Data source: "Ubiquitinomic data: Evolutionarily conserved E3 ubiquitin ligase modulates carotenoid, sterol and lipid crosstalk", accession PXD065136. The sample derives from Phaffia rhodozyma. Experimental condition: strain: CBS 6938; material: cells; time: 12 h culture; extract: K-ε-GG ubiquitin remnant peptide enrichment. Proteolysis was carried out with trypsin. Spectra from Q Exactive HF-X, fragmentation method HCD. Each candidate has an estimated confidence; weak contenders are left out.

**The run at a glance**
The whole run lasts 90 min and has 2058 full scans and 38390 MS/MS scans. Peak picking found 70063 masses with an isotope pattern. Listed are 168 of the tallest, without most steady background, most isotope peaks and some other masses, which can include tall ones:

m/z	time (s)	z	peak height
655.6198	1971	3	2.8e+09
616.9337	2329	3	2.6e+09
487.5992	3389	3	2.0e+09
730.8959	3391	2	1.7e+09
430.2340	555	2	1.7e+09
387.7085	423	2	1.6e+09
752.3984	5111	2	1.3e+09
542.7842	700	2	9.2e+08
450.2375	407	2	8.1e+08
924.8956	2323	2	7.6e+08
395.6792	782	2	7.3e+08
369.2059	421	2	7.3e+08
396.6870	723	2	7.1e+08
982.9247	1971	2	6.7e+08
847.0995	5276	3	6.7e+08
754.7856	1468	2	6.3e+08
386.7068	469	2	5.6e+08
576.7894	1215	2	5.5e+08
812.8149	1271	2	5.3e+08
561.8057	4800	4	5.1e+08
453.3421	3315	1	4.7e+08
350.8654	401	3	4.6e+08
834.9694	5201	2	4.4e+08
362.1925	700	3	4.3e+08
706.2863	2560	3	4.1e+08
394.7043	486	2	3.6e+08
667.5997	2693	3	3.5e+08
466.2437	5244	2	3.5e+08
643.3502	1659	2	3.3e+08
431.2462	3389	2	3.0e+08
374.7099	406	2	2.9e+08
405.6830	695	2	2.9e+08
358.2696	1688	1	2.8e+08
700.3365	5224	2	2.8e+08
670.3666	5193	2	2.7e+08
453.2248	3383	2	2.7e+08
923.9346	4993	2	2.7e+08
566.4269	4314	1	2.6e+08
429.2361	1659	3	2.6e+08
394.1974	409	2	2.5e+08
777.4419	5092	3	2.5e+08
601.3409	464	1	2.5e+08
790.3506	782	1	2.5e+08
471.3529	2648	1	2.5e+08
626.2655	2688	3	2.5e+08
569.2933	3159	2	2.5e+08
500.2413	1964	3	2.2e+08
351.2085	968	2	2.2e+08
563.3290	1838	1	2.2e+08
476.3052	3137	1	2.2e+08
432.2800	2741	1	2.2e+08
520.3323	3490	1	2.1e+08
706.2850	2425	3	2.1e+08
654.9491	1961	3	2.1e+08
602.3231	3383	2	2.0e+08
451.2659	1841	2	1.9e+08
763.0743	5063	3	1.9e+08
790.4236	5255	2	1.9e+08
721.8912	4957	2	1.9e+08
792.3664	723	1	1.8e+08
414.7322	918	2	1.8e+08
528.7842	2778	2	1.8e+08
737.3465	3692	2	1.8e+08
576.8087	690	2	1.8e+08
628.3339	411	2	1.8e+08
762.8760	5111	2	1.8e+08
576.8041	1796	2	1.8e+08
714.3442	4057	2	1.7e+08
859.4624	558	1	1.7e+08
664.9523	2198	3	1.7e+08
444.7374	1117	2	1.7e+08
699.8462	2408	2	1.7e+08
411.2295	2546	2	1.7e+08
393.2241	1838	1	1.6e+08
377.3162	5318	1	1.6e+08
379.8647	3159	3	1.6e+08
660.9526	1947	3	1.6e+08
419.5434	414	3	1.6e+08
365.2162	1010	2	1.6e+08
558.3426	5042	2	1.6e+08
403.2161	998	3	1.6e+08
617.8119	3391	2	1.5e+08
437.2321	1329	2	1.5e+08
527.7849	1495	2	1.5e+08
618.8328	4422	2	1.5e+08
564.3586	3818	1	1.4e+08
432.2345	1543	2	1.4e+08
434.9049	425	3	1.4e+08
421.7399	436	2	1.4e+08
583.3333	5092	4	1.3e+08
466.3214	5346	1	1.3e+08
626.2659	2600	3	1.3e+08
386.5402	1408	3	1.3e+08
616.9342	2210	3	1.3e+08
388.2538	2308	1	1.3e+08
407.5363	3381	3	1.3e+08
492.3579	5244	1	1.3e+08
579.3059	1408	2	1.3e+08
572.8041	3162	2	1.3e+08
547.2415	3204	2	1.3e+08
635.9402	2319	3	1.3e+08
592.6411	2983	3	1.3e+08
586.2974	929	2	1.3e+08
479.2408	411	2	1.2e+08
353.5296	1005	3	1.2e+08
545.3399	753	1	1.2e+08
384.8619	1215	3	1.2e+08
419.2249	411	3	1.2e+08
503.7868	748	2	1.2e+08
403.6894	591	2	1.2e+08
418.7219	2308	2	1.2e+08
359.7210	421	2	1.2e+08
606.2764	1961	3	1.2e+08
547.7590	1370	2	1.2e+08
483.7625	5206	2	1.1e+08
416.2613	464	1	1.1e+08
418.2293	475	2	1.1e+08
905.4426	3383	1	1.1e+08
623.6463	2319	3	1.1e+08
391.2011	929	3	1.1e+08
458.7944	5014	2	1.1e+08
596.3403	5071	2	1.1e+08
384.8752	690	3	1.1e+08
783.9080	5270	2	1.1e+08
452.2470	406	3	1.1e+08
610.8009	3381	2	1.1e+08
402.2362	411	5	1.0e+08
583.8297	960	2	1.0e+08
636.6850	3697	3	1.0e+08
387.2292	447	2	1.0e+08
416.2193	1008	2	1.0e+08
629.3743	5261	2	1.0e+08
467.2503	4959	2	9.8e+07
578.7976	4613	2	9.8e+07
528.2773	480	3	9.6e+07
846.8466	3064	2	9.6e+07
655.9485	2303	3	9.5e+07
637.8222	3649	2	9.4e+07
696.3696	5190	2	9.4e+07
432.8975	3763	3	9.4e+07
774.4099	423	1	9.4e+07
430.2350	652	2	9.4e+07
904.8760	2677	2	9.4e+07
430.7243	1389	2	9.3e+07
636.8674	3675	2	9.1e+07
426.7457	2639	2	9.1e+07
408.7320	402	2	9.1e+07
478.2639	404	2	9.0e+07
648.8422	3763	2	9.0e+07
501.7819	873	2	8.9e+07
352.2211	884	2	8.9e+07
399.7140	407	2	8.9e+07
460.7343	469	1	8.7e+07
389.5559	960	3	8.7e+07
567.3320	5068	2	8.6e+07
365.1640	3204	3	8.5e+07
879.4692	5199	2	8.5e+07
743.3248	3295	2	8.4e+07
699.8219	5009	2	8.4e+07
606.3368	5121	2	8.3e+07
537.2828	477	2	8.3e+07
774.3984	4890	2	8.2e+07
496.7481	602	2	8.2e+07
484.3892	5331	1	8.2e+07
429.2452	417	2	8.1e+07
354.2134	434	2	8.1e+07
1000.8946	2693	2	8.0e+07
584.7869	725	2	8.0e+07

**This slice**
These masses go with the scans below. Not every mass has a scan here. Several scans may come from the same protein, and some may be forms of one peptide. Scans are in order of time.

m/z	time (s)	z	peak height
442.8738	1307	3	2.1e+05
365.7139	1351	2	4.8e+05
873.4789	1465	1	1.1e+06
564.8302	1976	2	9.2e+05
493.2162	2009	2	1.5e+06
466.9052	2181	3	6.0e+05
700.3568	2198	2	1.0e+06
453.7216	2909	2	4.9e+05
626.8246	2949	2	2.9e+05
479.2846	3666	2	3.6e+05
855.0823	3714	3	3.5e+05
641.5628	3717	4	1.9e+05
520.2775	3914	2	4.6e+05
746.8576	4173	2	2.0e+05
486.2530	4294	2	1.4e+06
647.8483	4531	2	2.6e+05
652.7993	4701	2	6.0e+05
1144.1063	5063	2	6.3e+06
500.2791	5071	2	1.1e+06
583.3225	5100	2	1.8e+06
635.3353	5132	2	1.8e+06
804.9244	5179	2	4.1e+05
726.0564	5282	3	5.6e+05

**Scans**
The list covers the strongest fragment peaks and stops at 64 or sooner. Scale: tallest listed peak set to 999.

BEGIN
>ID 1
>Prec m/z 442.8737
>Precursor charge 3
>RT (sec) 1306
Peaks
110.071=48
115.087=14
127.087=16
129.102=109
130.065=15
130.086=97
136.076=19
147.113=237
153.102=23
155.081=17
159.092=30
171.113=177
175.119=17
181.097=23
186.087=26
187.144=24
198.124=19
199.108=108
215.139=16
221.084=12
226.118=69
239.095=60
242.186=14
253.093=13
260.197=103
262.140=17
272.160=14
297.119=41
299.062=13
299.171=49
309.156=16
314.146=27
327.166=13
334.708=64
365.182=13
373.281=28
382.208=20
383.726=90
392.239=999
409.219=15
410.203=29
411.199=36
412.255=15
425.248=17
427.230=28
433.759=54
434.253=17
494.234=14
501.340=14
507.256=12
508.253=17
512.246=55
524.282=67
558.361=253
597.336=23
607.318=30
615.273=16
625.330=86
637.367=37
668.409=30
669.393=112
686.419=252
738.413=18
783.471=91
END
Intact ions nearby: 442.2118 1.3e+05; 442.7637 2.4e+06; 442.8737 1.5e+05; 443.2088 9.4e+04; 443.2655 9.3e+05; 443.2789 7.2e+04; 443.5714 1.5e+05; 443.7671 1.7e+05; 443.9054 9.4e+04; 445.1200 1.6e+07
Candidate sequences:
1. HSSLTWTHDDK [90%]
Protein: Prolyl endopeptidase (A0A0F7SJ18, Phaffia rhodozyma)
Annotated peaks: 110.071 [imm. H], 129.102 [y1-H2O], 130.086 [y1-NH3], 147.113 [y1], 159.092 [imm. W], 262.140 [y2], 508.253 [y8 2+], 615.273 [y5]
Probable co-eluting peptide: TPQGQIIK [z=2] - 199.108 [b2], 260.197 [y2], 327.166 [b3], 373.281 [y3], 501.340 [y4], 512.246 [b5], 558.361 [y5], 625.330 [b6], 686.419 [y6], 738.413 [b7], 783.471 [y7]

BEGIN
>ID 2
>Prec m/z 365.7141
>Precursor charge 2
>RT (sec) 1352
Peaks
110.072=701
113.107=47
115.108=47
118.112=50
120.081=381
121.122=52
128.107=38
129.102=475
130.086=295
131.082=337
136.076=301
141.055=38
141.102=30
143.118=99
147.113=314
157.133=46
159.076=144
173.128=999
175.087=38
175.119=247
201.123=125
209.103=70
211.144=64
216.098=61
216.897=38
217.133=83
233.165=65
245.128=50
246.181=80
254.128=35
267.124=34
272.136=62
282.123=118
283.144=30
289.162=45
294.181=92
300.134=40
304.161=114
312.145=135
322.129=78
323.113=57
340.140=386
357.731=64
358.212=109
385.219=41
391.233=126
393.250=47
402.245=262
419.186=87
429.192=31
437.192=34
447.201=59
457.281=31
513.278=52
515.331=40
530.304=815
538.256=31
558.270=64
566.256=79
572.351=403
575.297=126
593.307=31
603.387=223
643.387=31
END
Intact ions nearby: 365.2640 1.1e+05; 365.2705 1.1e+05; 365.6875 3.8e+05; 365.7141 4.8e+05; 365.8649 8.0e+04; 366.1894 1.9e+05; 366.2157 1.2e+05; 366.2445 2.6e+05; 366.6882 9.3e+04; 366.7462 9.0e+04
Candidate sequences:
1. SIGALNR [98%]
Protein: Cation-independent mannose-6-phosphate receptor CI-MPR (A0A0F7SQ55, Phaffia rhodozyma)
Annotated peaks: 173.128 [a2], 175.119 [y1], 201.123 [b2], 272.136 [y2-NH3], 289.162 [y2], 385.219 [y3-NH3], 402.245 [y3], 513.278 [y5-NH3], 530.304 [y5], 643.387 [y6]

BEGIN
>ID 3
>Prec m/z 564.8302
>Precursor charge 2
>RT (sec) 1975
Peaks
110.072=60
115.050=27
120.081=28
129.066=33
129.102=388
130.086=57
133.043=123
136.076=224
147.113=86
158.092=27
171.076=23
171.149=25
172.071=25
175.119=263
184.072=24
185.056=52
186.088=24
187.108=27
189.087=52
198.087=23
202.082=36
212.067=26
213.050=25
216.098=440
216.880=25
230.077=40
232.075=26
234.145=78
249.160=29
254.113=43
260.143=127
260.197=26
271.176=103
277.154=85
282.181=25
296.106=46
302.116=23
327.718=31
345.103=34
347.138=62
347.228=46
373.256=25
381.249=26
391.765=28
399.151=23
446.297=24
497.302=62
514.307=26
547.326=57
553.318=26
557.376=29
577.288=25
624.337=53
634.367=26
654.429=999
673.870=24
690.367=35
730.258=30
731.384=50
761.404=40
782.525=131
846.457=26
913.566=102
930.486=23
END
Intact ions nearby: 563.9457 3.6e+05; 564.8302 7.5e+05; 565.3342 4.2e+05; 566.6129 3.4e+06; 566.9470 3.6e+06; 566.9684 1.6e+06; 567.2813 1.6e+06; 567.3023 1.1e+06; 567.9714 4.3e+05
Candidate sequences:
1. TNMKPAIVVR [99%]
Protein: Uncharacterized conserved protein (A0A0F7SKE1, Phaffia rhodozyma)
Annotated peaks: 158.092 [y1-NH3], 175.119 [y1], 198.087 [b2-H2O], 216.098 [b2], 260.143 [int MK], 282.181 [int PAI], 327.718 [y6 2+], 347.138 [b3], 373.256 [y3], 381.249 [int PAIV], 391.765 [y7 2+], 514.307 [y9 2+], 557.376 [y5], 654.429 [y6], 782.525 [y7], 913.566 [y8]

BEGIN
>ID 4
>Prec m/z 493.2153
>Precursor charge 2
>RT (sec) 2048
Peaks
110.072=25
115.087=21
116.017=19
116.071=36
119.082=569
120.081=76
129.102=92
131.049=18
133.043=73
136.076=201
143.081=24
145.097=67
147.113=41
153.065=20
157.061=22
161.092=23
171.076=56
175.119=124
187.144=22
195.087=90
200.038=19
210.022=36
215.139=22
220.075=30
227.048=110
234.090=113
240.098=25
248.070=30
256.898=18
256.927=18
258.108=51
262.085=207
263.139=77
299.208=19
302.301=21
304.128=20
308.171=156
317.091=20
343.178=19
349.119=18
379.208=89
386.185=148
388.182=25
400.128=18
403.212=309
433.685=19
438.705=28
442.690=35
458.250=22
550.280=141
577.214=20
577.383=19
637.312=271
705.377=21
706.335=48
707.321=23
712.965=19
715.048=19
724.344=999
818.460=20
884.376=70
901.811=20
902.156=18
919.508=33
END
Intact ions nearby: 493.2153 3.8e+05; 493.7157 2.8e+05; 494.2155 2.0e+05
Candidate sequences:
1. TC[Carbamidomethyl]SSFPMR [99%]
Protein: Uncharacterized conserved protein (A0A0F7SKE1, Phaffia rhodozyma)
Annotated peaks: 120.081 [imm. F], 133.043 [imm. C(cam)], 175.119 [y1], 220.075 [int C[Carbamidomethyl]S-CO], 234.090 [a2], 248.070 [int C[Carbamidomethyl]S], 262.085 [b2], 349.119 [b3], 386.185 [y3-NH3], 403.212 [y3], 433.685 [y7-H2O 2+], 442.690 [y7 2+], 550.280 [y4], 637.312 [y5], 706.335 [y6-H2O], 707.321 [y6-NH3], 724.344 [y6], 884.376 [y7]

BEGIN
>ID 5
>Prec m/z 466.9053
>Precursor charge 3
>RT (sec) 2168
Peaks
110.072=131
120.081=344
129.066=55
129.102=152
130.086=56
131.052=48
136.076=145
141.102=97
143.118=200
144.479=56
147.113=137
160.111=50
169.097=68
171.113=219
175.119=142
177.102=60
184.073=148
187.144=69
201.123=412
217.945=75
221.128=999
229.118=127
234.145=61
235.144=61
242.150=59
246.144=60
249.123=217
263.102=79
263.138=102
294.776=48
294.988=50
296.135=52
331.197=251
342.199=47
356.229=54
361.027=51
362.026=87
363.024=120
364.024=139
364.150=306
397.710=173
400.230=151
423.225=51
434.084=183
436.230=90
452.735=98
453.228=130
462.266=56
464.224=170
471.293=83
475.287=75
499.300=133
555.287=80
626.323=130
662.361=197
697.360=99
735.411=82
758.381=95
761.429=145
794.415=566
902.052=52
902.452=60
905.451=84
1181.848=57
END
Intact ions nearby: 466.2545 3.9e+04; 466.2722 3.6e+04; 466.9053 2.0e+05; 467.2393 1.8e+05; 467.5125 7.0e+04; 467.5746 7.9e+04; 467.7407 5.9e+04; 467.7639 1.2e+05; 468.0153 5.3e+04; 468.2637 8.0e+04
Candidate sequences:
1. TFDLQPAASHPSK [99%]
Protein: Uncharacterized conserved protein (A0A0F7SKE1, Phaffia rhodozyma)
Annotated peaks: 110.072 [imm. H], 120.081 [imm. F], 129.102 [y1-H2O], 130.086 [y1-NH3], 141.102 [int PA-CO], 147.113 [y1], 169.097 [int PA], 201.123 [int DL-CO], 221.128 [a2], 229.118 [int DL], 234.145 [y2], 242.150 [int LQ], 249.123 [b2], 263.102 [int FD], 296.135 [int ASH], 331.197 [y3], 364.150 [b3], 397.710 [y8 2+], 452.735 [y9-H2O 2+], 453.228 [y9-NH3 2+], 464.224 [int PAASH], 555.287 [y5], 626.323 [y6], 697.360 [y7], 794.415 [y8], 905.451 [y9-NH3]

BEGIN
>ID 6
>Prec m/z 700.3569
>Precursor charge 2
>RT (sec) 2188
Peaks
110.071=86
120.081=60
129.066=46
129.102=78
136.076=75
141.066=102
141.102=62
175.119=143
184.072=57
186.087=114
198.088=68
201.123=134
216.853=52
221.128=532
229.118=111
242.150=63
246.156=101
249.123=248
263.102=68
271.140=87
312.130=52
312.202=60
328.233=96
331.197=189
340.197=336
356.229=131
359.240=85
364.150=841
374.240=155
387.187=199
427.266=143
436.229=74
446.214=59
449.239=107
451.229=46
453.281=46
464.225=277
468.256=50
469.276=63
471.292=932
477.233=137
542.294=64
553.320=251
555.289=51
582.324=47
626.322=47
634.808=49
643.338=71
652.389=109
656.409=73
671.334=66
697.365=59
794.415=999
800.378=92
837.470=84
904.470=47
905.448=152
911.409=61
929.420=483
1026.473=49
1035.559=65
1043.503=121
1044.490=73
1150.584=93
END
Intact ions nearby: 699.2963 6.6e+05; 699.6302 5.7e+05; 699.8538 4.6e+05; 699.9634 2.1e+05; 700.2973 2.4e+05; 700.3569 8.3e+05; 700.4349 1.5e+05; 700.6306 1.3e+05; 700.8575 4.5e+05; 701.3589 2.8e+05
Candidate sequences:
1. TFDLQPAASHPSK isolated at M+1 [99%]
Protein: Uncharacterized conserved protein (A0A0F7SKE1, Phaffia rhodozyma)
Annotated peaks: 110.071 [imm. H], 120.081 [imm. F], 129.102 [y1-H2O], 221.128 [a2], 249.123 [b2], 331.197 [y3], 364.150 [b3], 449.239 [a4], 451.229 [y4-NH3], 464.225 [int PAASH], 468.256 [y4], 477.233 [b4], 555.289 [y5], 626.322 [y6], 697.365 [y7], 794.415 [y8], 904.470 [y9-H2O], 905.448 [y9-NH3], 1035.559 [y10], 1150.584 [y11]

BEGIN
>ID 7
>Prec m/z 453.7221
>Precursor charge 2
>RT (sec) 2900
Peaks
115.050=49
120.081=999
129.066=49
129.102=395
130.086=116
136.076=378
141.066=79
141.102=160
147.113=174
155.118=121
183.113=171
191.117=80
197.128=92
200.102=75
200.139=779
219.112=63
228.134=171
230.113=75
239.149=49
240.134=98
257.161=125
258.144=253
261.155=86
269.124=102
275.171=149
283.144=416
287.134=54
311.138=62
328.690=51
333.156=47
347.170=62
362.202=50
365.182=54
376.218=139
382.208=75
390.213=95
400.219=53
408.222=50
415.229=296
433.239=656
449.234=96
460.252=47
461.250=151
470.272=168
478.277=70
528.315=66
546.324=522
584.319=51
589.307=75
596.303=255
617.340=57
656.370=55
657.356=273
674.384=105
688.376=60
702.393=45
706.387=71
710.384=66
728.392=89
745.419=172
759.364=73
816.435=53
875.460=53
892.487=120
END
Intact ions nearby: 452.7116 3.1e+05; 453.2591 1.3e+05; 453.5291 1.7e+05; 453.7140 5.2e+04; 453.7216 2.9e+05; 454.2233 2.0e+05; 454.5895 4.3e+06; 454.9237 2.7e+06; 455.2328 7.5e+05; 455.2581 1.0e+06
Candidate sequences:
1. FYFSTNK [99%]
Protein: Prolyl endopeptidase (A0A0F7SJ18, Phaffia rhodozyma)
Annotated peaks: 120.081 [imm. F], 129.102 [y1-H2O], 130.086 [y1-NH3], 136.076 [imm. Y], 147.113 [y1], 261.155 [y2], 283.144 [a2], 311.138 [b2], 362.202 [y3], 449.234 [y4], 596.303 [y5], 759.364 [y6]

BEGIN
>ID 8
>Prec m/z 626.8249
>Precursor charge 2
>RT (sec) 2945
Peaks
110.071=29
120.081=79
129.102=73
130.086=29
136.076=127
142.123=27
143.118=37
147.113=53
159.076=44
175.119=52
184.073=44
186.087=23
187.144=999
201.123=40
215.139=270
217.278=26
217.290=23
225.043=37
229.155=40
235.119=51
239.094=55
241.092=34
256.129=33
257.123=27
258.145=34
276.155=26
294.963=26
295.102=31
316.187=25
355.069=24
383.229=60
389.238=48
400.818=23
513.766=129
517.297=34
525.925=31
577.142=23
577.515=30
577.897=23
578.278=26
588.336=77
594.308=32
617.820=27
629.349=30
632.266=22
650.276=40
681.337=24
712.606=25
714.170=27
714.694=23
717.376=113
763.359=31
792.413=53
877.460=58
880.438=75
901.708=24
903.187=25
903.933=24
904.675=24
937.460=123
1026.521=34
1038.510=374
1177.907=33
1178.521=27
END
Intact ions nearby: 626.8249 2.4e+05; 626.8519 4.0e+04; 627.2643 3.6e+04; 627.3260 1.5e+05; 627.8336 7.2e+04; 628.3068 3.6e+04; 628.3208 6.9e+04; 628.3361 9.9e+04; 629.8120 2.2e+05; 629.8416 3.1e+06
Candidate sequences:
1. TITGYEAQIEK [99%]
Protein: Uncharacterized protein (A0A0F7SEK5, Phaffia rhodozyma)
Annotated peaks: 129.102 [y1-H2O], 130.086 [y1-NH3], 136.076 [imm. Y], 147.113 [y1], 159.076 [int TG], 187.144 [a2], 215.139 [b2], 258.145 [y2-H2O], 276.155 [y2], 316.187 [b3], 389.238 [y3], 517.297 [y4], 588.336 [y5], 617.820 [p-H2O 2+], 717.376 [y6], 880.438 [y7], 937.460 [y8], 1038.510 [y9]

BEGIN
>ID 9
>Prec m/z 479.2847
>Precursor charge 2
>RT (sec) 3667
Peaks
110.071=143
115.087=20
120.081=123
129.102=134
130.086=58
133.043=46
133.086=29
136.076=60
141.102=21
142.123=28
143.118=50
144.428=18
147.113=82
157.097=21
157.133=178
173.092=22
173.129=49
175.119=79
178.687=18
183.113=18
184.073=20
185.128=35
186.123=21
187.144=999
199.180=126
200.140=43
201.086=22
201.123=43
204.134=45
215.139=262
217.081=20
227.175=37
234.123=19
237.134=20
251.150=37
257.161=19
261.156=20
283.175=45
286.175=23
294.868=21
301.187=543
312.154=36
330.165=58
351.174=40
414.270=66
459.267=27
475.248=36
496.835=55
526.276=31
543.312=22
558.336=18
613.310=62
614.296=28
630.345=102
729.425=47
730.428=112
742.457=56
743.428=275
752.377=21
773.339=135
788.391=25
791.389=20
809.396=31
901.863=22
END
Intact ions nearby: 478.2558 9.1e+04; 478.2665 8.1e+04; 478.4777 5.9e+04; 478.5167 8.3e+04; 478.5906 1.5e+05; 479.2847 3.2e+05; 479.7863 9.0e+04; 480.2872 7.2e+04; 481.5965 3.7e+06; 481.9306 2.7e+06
Candidate sequences:
1. TILSELPGK [99%]
Protein: Uncharacterized protein (A0A0F7SEK5, Phaffia rhodozyma)
Annotated peaks: 129.102 [y1-H2O], 130.086 [y1-NH3], 147.113 [y1], 173.129 [int LS-CO], 183.113 [int LS-H2O], 186.123 [y2-H2O], 187.144 [a2], 199.180 [int IL-CO], 201.123 [int LS], 204.134 [y2], 215.139 [b2], 217.081 [int SE], 227.175 [int IL], 283.175 [y3-H2O], 301.187 [y3], 312.154 [int LSE-H2O], 330.165 [int LSE], 414.270 [y4], 543.312 [y5], 630.345 [y6], 743.428 [y7]

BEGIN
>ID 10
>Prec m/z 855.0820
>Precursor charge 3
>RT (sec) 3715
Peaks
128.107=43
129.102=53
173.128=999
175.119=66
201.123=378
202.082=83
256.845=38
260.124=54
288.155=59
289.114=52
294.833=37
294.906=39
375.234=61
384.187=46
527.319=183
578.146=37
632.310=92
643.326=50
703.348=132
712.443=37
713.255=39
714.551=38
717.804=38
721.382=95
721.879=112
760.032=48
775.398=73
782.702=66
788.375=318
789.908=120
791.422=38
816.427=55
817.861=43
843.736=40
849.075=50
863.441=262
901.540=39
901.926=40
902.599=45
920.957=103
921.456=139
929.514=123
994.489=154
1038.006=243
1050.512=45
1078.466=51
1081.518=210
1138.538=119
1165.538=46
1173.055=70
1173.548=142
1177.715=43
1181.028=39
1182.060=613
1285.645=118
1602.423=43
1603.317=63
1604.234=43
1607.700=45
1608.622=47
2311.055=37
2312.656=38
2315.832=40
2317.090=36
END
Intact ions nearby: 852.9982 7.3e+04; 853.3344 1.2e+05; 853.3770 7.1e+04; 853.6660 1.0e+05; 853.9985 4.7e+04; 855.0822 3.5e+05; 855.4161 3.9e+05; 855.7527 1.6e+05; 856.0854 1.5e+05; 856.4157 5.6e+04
Candidate sequences:
1. TVSNSSFDFHRPGSDIIAGQNTGR [99%]
Protein: Ca-transporting atpase (A0A0F7SI07, Phaffia rhodozyma)
Annotated peaks: 173.128 [a2], 175.119 [y1], 201.123 [b2], 202.082 [int SN], 288.155 [b3], 289.114 [int SNS], 384.187 [b4-H2O], 632.310 [y6], 643.326 [y13 2+], 703.348 [y7], 721.382 [y14 2+], 721.879 [y14 2+ isotope], 788.375 [y22 3+], 789.908 [y15 2+], 816.427 [y8], 817.861 [b15 2+], 849.075 [p-H2O 3+], 863.441 [y16 2+], 920.957 [y17 2+], 921.456 [y17 2+ isotope], 929.514 [y9], 994.489 [y18 2+], 1038.006 [y19 2+], 1081.518 [y20 2+], 1138.538 [y21 2+], 1173.055 [y22-H2O 2+], 1173.548 [y22-NH3 2+], 1182.060 [y22 2+], 1285.645 [y13]

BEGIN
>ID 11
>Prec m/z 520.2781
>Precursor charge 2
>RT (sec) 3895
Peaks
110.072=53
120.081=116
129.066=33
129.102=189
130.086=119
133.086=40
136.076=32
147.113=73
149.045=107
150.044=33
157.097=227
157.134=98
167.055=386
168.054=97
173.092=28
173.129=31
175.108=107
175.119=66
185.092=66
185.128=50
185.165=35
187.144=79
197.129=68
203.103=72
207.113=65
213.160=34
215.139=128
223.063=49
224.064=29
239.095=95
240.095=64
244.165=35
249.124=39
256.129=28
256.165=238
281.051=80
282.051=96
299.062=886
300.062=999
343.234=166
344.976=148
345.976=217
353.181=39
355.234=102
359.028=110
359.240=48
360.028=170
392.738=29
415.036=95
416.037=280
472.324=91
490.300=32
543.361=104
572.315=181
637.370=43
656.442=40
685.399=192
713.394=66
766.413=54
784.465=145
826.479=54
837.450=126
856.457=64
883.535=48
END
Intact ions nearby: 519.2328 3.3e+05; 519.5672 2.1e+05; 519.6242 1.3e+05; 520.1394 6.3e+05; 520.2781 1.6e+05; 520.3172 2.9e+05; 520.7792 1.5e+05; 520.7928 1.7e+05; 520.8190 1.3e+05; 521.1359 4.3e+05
Candidate sequences:
1. TTAEFFPVK [90%]
Protein: Predicted RNA binding protein, contains G-patch domain (A0A0F7SS06, Phaffia rhodozyma)
Annotated peaks: 120.081 [imm. F], 129.102 [y1-H2O], 130.086 [y1-NH3], 147.113 [y1], 175.108 [a2], 185.092 [b2-H2O], 203.103 [b2], 256.129 [b3-H2O], 343.234 [y3], 490.300 [y4], 637.370 [y5], 766.413 [y6], 837.450 [y7]

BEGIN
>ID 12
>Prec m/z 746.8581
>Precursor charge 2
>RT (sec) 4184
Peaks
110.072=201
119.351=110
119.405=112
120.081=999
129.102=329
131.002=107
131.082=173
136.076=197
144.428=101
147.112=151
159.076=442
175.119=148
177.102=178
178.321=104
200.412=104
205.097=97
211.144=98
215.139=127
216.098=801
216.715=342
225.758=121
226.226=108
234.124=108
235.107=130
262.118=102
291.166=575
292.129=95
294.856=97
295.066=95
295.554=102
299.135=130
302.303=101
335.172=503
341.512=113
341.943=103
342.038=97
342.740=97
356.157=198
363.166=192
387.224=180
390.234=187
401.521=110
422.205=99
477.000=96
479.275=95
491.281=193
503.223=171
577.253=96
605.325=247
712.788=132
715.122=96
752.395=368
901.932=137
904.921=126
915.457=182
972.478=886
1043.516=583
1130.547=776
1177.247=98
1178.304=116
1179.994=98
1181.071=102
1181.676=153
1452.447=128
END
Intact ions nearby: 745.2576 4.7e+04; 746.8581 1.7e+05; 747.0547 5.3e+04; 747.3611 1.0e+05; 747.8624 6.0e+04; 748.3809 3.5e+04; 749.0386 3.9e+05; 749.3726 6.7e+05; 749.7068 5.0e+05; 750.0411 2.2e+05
Candidate sequences:
1. TGGFSAGYFNTVGSK [99%]
Protein: Predicted RNA binding protein, contains G-patch domain (A0A0F7SS06, Phaffia rhodozyma)
Annotated peaks: 120.081 [imm. F], 129.102 [y1-H2O], 131.082 [a2], 136.076 [imm. Y], 147.112 [y1], 159.076 [b2], 177.102 [int GF-CO], 205.097 [int GF], 216.098 [b3], 234.124 [int FN-CO], 235.107 [int FS], 262.118 [int FN], 291.166 [y3], 292.129 [int GFS], 335.172 [a4], 363.166 [b4], 390.234 [y4], 491.281 [y5], 503.223 [b6-H2O], 605.325 [y6], 752.395 [y7], 915.457 [y8], 972.478 [y9], 1043.516 [y10], 1130.547 [y11]

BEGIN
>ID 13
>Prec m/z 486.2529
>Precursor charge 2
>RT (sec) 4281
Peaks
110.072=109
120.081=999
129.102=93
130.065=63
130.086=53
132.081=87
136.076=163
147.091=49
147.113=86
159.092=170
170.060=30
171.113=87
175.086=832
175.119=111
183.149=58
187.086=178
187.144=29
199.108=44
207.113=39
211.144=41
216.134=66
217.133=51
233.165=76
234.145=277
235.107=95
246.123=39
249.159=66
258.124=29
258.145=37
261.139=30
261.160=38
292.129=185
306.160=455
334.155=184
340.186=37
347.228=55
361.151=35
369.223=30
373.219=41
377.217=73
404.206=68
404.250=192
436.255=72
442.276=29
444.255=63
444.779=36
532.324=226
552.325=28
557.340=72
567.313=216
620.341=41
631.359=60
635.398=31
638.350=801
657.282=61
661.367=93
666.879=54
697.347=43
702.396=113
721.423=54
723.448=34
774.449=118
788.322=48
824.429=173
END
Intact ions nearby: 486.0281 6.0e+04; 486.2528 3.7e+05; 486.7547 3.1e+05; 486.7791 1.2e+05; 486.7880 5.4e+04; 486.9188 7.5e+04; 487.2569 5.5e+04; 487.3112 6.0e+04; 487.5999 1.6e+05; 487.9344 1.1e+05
Candidate sequences:
1. FWAYGLSK [99%]
Protein: Prolyl endopeptidase (A0A0F7SJ18, Phaffia rhodozyma)
Annotated peaks: 120.081 [imm. F], 129.102 [y1-H2O], 130.086 [y1-NH3], 136.076 [imm. Y], 147.113 [y1], 159.092 [imm. W], 171.113 [int GL], 207.113 [int AY-CO], 216.134 [y2-H2O], 234.145 [y2], 235.107 [int AY], 258.124 [int WA], 258.145 [int GLS], 292.129 [int AYG], 306.160 [a2], 334.155 [b2], 347.228 [y3], 404.206 [y7-NH3 2+], 404.250 [y4], 567.313 [y5], 620.341 [y6-H2O], 638.350 [y6], 824.429 [y7]

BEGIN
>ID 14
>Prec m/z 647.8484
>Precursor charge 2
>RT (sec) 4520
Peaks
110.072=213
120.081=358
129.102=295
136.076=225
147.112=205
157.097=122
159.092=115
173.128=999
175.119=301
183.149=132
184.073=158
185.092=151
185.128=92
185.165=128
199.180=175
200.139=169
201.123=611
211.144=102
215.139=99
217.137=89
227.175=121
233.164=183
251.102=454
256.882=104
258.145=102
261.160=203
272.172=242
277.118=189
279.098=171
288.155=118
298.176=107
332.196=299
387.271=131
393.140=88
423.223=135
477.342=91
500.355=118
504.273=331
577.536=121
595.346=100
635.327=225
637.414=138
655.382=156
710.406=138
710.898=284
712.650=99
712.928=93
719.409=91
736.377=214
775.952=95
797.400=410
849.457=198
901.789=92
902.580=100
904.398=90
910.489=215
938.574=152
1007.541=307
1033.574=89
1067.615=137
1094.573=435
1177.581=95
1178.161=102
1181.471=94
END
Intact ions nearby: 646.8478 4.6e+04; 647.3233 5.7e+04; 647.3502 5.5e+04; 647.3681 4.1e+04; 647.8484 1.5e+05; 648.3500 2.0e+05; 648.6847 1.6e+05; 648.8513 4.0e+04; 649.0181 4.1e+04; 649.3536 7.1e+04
Candidate sequences:
1. TVSPLSDSITFK [99%]
Protein: Nadh oxidase (A0A0F7SEG3, Phaffia rhodozyma)
Annotated peaks: 120.081 [imm. F], 129.102 [y1-H2O], 147.112 [y1], 173.128 [a2], 201.123 [b2], 288.155 [b3], 298.176 [int SPL], 504.273 [y9 2+], 595.346 [y5], 797.400 [y7], 910.489 [y8], 1007.541 [y9], 1094.573 [y10]

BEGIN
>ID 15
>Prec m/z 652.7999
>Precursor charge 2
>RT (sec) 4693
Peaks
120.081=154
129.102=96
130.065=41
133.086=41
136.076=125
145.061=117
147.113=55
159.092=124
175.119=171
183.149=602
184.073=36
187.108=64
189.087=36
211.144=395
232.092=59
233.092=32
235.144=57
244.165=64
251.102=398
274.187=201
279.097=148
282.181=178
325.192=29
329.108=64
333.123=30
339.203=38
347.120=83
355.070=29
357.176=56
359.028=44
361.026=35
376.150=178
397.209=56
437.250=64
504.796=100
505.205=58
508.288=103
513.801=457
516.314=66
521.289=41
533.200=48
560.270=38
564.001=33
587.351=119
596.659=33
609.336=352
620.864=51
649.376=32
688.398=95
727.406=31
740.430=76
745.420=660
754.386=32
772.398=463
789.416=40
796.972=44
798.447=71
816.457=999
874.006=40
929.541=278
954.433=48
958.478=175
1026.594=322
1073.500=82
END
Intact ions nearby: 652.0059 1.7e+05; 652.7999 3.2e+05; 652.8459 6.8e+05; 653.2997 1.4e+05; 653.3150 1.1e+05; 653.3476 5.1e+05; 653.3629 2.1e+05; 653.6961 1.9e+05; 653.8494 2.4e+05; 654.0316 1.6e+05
Candidate sequences:
1. SGSDWYTAYVR [99%]
Protein: Prolyl endopeptidase (A0A0F7SJ18, Phaffia rhodozyma)
Annotated peaks: 136.076 [imm. Y], 145.061 [b2], 159.092 [imm. W], 175.119 [y1], 232.092 [b3], 274.187 [y2], 329.108 [b4-H2O], 347.120 [b4], 437.250 [y3], 505.205 [a5], 508.288 [y4], 533.200 [b5], 609.336 [y5], 754.386 [y6-H2O], 772.398 [y6], 958.478 [y7], 1073.500 [y8]
Probable co-eluting peptide: DYPLAGTALEVR [z=2] - 279.097 [b2], 376.150 [b3], 516.314 [y4], 560.270 [b5], 587.351 [y5], 688.398 [y6], 745.420 [y7], 816.457 [y8], 929.541 [y9], 1026.594 [y10]

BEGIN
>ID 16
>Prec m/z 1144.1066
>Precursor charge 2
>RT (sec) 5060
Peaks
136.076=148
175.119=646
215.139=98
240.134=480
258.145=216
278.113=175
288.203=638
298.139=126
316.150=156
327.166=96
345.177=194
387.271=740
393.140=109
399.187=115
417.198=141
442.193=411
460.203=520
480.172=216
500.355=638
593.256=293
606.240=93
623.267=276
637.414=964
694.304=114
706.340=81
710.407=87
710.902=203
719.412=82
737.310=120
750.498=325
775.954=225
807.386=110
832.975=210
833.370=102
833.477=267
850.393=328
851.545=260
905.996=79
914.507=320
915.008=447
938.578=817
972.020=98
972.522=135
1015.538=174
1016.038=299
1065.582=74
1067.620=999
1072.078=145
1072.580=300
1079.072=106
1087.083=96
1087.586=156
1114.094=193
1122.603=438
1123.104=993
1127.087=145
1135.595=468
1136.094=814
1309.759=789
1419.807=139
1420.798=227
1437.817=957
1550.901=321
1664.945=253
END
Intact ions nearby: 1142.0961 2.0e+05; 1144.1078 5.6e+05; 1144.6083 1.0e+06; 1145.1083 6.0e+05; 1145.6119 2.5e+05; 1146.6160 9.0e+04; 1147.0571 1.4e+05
Candidate sequences: no confident match

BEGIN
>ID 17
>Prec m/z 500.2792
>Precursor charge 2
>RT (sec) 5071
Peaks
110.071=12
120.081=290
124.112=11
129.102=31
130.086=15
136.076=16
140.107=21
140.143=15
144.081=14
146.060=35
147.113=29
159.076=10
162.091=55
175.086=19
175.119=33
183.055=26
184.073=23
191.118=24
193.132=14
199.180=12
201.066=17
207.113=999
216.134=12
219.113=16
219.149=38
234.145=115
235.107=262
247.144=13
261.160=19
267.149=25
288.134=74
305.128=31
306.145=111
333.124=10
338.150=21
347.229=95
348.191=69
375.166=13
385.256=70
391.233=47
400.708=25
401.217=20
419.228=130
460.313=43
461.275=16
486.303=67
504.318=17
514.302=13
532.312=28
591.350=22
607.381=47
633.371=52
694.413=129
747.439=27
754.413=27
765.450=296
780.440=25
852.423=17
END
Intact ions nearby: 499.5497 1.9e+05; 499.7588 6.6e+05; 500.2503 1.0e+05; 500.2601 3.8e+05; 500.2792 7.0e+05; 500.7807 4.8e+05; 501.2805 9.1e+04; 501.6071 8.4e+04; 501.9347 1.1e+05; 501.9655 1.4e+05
Candidate sequences:
1. SFASFLISK [99%]
Protein: Uncharacterized conserved protein (A0A0F7SKE1, Phaffia rhodozyma)
Annotated peaks: 120.081 [imm. F], 129.102 [y1-H2O], 130.086 [y1-NH3], 147.113 [y1], 159.076 [int AS], 191.118 [int FA-CO], 207.113 [a2], 216.134 [y2-H2O], 219.113 [int FA], 234.145 [y2], 235.107 [b2], 261.160 [int FL], 288.134 [b3-H2O], 306.145 [b3], 347.229 [y3], 348.191 [int SFL], 375.166 [b4-H2O], 419.228 [int ASFL], 460.313 [y4], 461.275 [int SFLI], 607.381 [y5], 694.413 [y6], 747.439 [y7-H2O], 765.450 [y7]

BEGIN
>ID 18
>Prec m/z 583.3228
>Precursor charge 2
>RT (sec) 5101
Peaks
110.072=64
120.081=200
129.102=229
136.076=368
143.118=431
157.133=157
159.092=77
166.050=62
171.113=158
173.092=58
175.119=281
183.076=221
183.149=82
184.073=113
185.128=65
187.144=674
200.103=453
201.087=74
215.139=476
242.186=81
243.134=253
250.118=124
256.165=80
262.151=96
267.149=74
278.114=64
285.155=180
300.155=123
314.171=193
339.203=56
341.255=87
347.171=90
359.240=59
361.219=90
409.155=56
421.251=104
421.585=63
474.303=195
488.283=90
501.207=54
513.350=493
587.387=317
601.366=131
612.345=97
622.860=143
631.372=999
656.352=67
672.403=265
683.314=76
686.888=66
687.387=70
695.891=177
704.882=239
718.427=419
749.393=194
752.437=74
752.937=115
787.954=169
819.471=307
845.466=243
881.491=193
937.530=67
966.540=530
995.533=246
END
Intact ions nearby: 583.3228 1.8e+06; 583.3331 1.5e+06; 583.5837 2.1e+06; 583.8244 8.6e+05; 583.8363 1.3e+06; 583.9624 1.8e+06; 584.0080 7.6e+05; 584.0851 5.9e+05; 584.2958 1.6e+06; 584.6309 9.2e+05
Candidate sequences:
1. GINYMLLVSR [99%]
Protein: AP complex subunit sigma (A0A0F7SRD8, Phaffia rhodozyma)
Annotated peaks: 136.076 [imm. Y], 143.118 [a2], 171.113 [b2], 175.119 [y1], 262.151 [y2], 285.155 [b3], 361.219 [y3], 409.155 [int NYM], 474.303 [y4], 587.387 [y5], 718.427 [y6], 881.491 [y7], 995.533 [y8]

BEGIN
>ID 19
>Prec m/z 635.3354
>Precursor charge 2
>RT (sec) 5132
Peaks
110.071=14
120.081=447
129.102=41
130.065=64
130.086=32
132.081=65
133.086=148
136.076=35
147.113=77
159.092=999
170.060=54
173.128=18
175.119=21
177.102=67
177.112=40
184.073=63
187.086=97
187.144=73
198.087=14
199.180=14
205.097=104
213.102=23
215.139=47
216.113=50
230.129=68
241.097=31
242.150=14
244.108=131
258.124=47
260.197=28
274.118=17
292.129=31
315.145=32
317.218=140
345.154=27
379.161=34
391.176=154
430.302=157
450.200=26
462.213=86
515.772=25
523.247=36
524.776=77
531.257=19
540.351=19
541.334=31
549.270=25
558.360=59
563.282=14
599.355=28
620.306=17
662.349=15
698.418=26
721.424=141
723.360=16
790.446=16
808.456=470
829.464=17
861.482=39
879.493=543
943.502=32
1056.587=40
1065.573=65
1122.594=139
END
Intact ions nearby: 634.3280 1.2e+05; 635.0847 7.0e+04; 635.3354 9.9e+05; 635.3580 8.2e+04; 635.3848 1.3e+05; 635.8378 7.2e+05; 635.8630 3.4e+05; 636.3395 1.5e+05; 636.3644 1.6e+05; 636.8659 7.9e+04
Candidate sequences:
1. FGWASYQLGLK [99%]
Protein: Prolyl endopeptidase (A0A0F7SJ18, Phaffia rhodozyma)
Annotated peaks: 120.081 [imm. F], 129.102 [y1-H2O], 130.086 [y1-NH3], 136.076 [imm. Y], 147.113 [y1], 159.092 [imm. W], 177.102 [a2], 187.086 [b2-H2O], 205.097 [b2], 216.113 [int GW-CO], 230.129 [int WA-CO], 242.150 [int QL], 244.108 [int GW], 258.124 [int WA], 260.197 [y2], 292.129 [int YQ], 315.145 [int GWA], 317.218 [y3], 345.154 [int WAS], 379.161 [int SYQ], 391.176 [b3], 430.302 [y4], 450.200 [int ASYQ], 462.213 [b4], 524.776 [y9-NH3 2+], 541.334 [y5-NH3], 558.360 [y5], 721.424 [y6], 790.446 [y7-H2O], 808.456 [y7], 861.482 [y8-H2O], 879.493 [y8], 1065.573 [y9], 1122.594 [y10]

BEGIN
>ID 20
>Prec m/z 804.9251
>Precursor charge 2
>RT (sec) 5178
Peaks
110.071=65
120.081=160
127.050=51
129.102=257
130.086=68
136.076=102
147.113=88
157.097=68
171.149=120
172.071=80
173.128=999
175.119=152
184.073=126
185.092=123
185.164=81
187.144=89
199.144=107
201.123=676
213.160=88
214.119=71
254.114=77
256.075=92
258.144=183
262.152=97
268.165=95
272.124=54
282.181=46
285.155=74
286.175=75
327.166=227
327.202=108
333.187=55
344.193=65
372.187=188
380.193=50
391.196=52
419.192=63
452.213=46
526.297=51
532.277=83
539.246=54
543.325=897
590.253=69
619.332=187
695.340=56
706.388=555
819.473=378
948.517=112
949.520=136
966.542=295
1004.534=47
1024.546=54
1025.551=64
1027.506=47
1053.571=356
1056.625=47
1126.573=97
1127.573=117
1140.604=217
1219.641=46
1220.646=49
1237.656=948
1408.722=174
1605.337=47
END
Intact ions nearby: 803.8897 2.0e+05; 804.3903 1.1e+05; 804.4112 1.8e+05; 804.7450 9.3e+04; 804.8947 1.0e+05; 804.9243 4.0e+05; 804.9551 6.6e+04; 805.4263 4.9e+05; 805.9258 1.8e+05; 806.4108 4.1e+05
Candidate sequences:
1. SIGNPSSFLYPLASR [99%]
Protein: Uncharacterized conserved protein (A0A0F7SKE1, Phaffia rhodozyma)
Annotated peaks: 120.081 [imm. F], 136.076 [imm. Y], 157.097 [int PS-CO], 172.071 [int GN], 173.128 [a2], 175.119 [y1], 185.092 [int PS], 201.123 [b2], 254.114 [int PSS-H2O], 258.144 [b3], 262.152 [y2], 272.124 [int PSS], 282.181 [int PLA], 285.155 [int IGN], 333.187 [y3], 344.193 [a4], 372.187 [b4], 419.192 [int PSSF], 452.213 [b5-NH3], 526.297 [y5-NH3], 532.277 [int PSSFL], 539.246 [b6-NH3], 543.325 [y5], 619.332 [y11 2+], 695.340 [int PSSFLY], 706.388 [y6], 819.473 [y7], 949.520 [y8-NH3], 966.542 [y8], 1053.571 [y9], 1140.604 [y10], 1219.641 [y11-H2O], 1220.646 [y11-H2O isotope], 1237.656 [y11], 1408.722 [y13]

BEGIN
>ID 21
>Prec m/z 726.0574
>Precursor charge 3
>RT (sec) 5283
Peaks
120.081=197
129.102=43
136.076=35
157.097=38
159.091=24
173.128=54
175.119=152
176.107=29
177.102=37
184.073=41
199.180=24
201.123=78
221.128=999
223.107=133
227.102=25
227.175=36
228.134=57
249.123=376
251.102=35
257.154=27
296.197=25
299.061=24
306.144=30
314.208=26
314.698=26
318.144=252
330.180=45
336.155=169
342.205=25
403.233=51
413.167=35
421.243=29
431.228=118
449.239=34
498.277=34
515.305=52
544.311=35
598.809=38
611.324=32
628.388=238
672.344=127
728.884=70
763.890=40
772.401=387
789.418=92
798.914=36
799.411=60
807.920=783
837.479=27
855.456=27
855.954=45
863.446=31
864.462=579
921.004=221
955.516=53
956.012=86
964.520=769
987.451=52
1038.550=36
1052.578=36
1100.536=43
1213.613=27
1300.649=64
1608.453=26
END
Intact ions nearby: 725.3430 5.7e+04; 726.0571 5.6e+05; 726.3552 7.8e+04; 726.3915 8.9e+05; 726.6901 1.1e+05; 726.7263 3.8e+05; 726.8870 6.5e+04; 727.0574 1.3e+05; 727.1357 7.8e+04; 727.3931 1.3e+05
Candidate sequences:
1. TFSLLASLFQSTHDIPSRR [99%]
Protein: Uncharacterized conserved protein (A0A0F7SKE1, Phaffia rhodozyma)
Annotated peaks: 120.081 [imm. F], 173.128 [int SL-CO], 175.119 [y1], 199.180 [int LL-CO], 201.123 [int SL], 221.128 [a2], 227.175 [int LL], 249.123 [b2], 296.197 [int SLL-H2O], 314.208 [int SLL], 314.698 [y5 2+], 318.144 [b3-H2O], 336.155 [b3], 421.243 [a4], 431.228 [b4-H2O], 449.239 [b4], 498.277 [y4-NH3], 515.305 [y4], 544.311 [b5-H2O], 598.809 [y10 2+], 628.388 [y5], 672.344 [y11 2+], 728.884 [y12 2+], 763.890 [y13-NH3 2+], 772.401 [y13 2+], 798.914 [y14-H2O 2+], 799.411 [y14-NH3 2+], 807.920 [y14 2+], 855.456 [y15-H2O 2+], 855.954 [y15-NH3 2+], 863.446 [y7-NH3], 864.462 [y15 2+], 921.004 [y16 2+], 955.516 [y17-H2O 2+], 956.012 [y17-NH3 2+], 964.520 [y17 2+]

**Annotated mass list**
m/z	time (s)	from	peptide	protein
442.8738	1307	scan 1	HSSLTWTHDDK	Prolyl endopeptidase (A0A0F7SJ18)
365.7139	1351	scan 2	SIGALNR	Cation-independent mannose-6-phosphate receptor CI-MPR (A0A0F7SQ55)
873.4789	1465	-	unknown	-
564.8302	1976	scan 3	TNMKPAIVVR	Uncharacterized conserved protein (A0A0F7SKE1)
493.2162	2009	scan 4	TC[Carbamidomethyl]SSFPMR	Uncharacterized conserved protein (A0A0F7SKE1)
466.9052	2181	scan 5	TFDLQPAASHPSK	Uncharacterized conserved protein (A0A0F7SKE1)
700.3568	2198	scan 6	TFDLQPAASHPSK isolated at M+1	Uncharacterized conserved protein (A0A0F7SKE1)
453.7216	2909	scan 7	FYFSTNK	Prolyl endopeptidase (A0A0F7SJ18)
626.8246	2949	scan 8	TITGYEAQIEK	Uncharacterized protein (A0A0F7SEK5)
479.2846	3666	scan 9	TILSELPGK	Uncharacterized protein (A0A0F7SEK5)
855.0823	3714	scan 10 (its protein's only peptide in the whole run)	TVSNSSFDFHRPGSDIIAGQNTGR	Ca-transporting atpase (A0A0F7SI07) (rests on one peptide)
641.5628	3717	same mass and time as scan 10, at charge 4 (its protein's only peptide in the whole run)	TVSNSSFDFHRPGSDIIAGQNTGR	Ca-transporting atpase (A0A0F7SI07) (rests on one peptide)
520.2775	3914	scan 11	TTAEFFPVK	Predicted RNA binding protein, contains G-patch domain (A0A0F7SS06)
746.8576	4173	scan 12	TGGFSAGYFNTVGSK	Predicted RNA binding protein, contains G-patch domain (A0A0F7SS06)
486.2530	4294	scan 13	FWAYGLSK	Prolyl endopeptidase (A0A0F7SJ18)
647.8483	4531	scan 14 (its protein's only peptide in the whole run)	TVSPLSDSITFK	Nadh oxidase (A0A0F7SEG3) (rests on one peptide)
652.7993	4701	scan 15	SGSDWYTAYVR	Prolyl endopeptidase (A0A0F7SJ18)
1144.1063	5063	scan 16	unknown	-
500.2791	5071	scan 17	SFASFLISK	Uncharacterized conserved protein (A0A0F7SKE1)
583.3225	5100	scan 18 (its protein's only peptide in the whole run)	GINYMLLVSR	AP complex subunit sigma (A0A0F7SRD8) (rests on one peptide)
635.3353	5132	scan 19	FGWASYQLGLK	Prolyl endopeptidase (A0A0F7SJ18)
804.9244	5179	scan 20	SIGNPSSFLYPLASR	Uncharacterized conserved protein (A0A0F7SKE1)
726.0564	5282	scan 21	TFSLLASLFQSTHDIPSRR	Uncharacterized conserved protein (A0A0F7SKE1)

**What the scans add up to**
- Scans 1, 7, 13, 15 and 19: 5 peptides of Prolyl endopeptidase (A0A0F7SJ18, Phaffia rhodozyma). These scans cover residues 166-184, 208-218, 338-344 and 731-741 of its 744 residues.
- Scans 3, 4, 5, 6, 17, 20 and 21: 6 peptides of Uncharacterized conserved protein (A0A0F7SKE1, Phaffia rhodozyma). These scans cover residues 1682-1691, 1808-1815, 1817-1829, 1890-1898, 1952-1966 and 2022-2040 of its 2314 residues.
- Scans 8 and 9: 2 peptides of Uncharacterized protein (A0A0F7SEK5, Phaffia rhodozyma). These scans cover residues 2-10 and 602-612 of its 772 residues.
- Scans 11 and 12: 2 peptides of Predicted RNA binding protein, contains G-patch domain (A0A0F7SS06, Phaffia rhodozyma). These scans cover residues 64-78 and 605-613 of its 903 residues.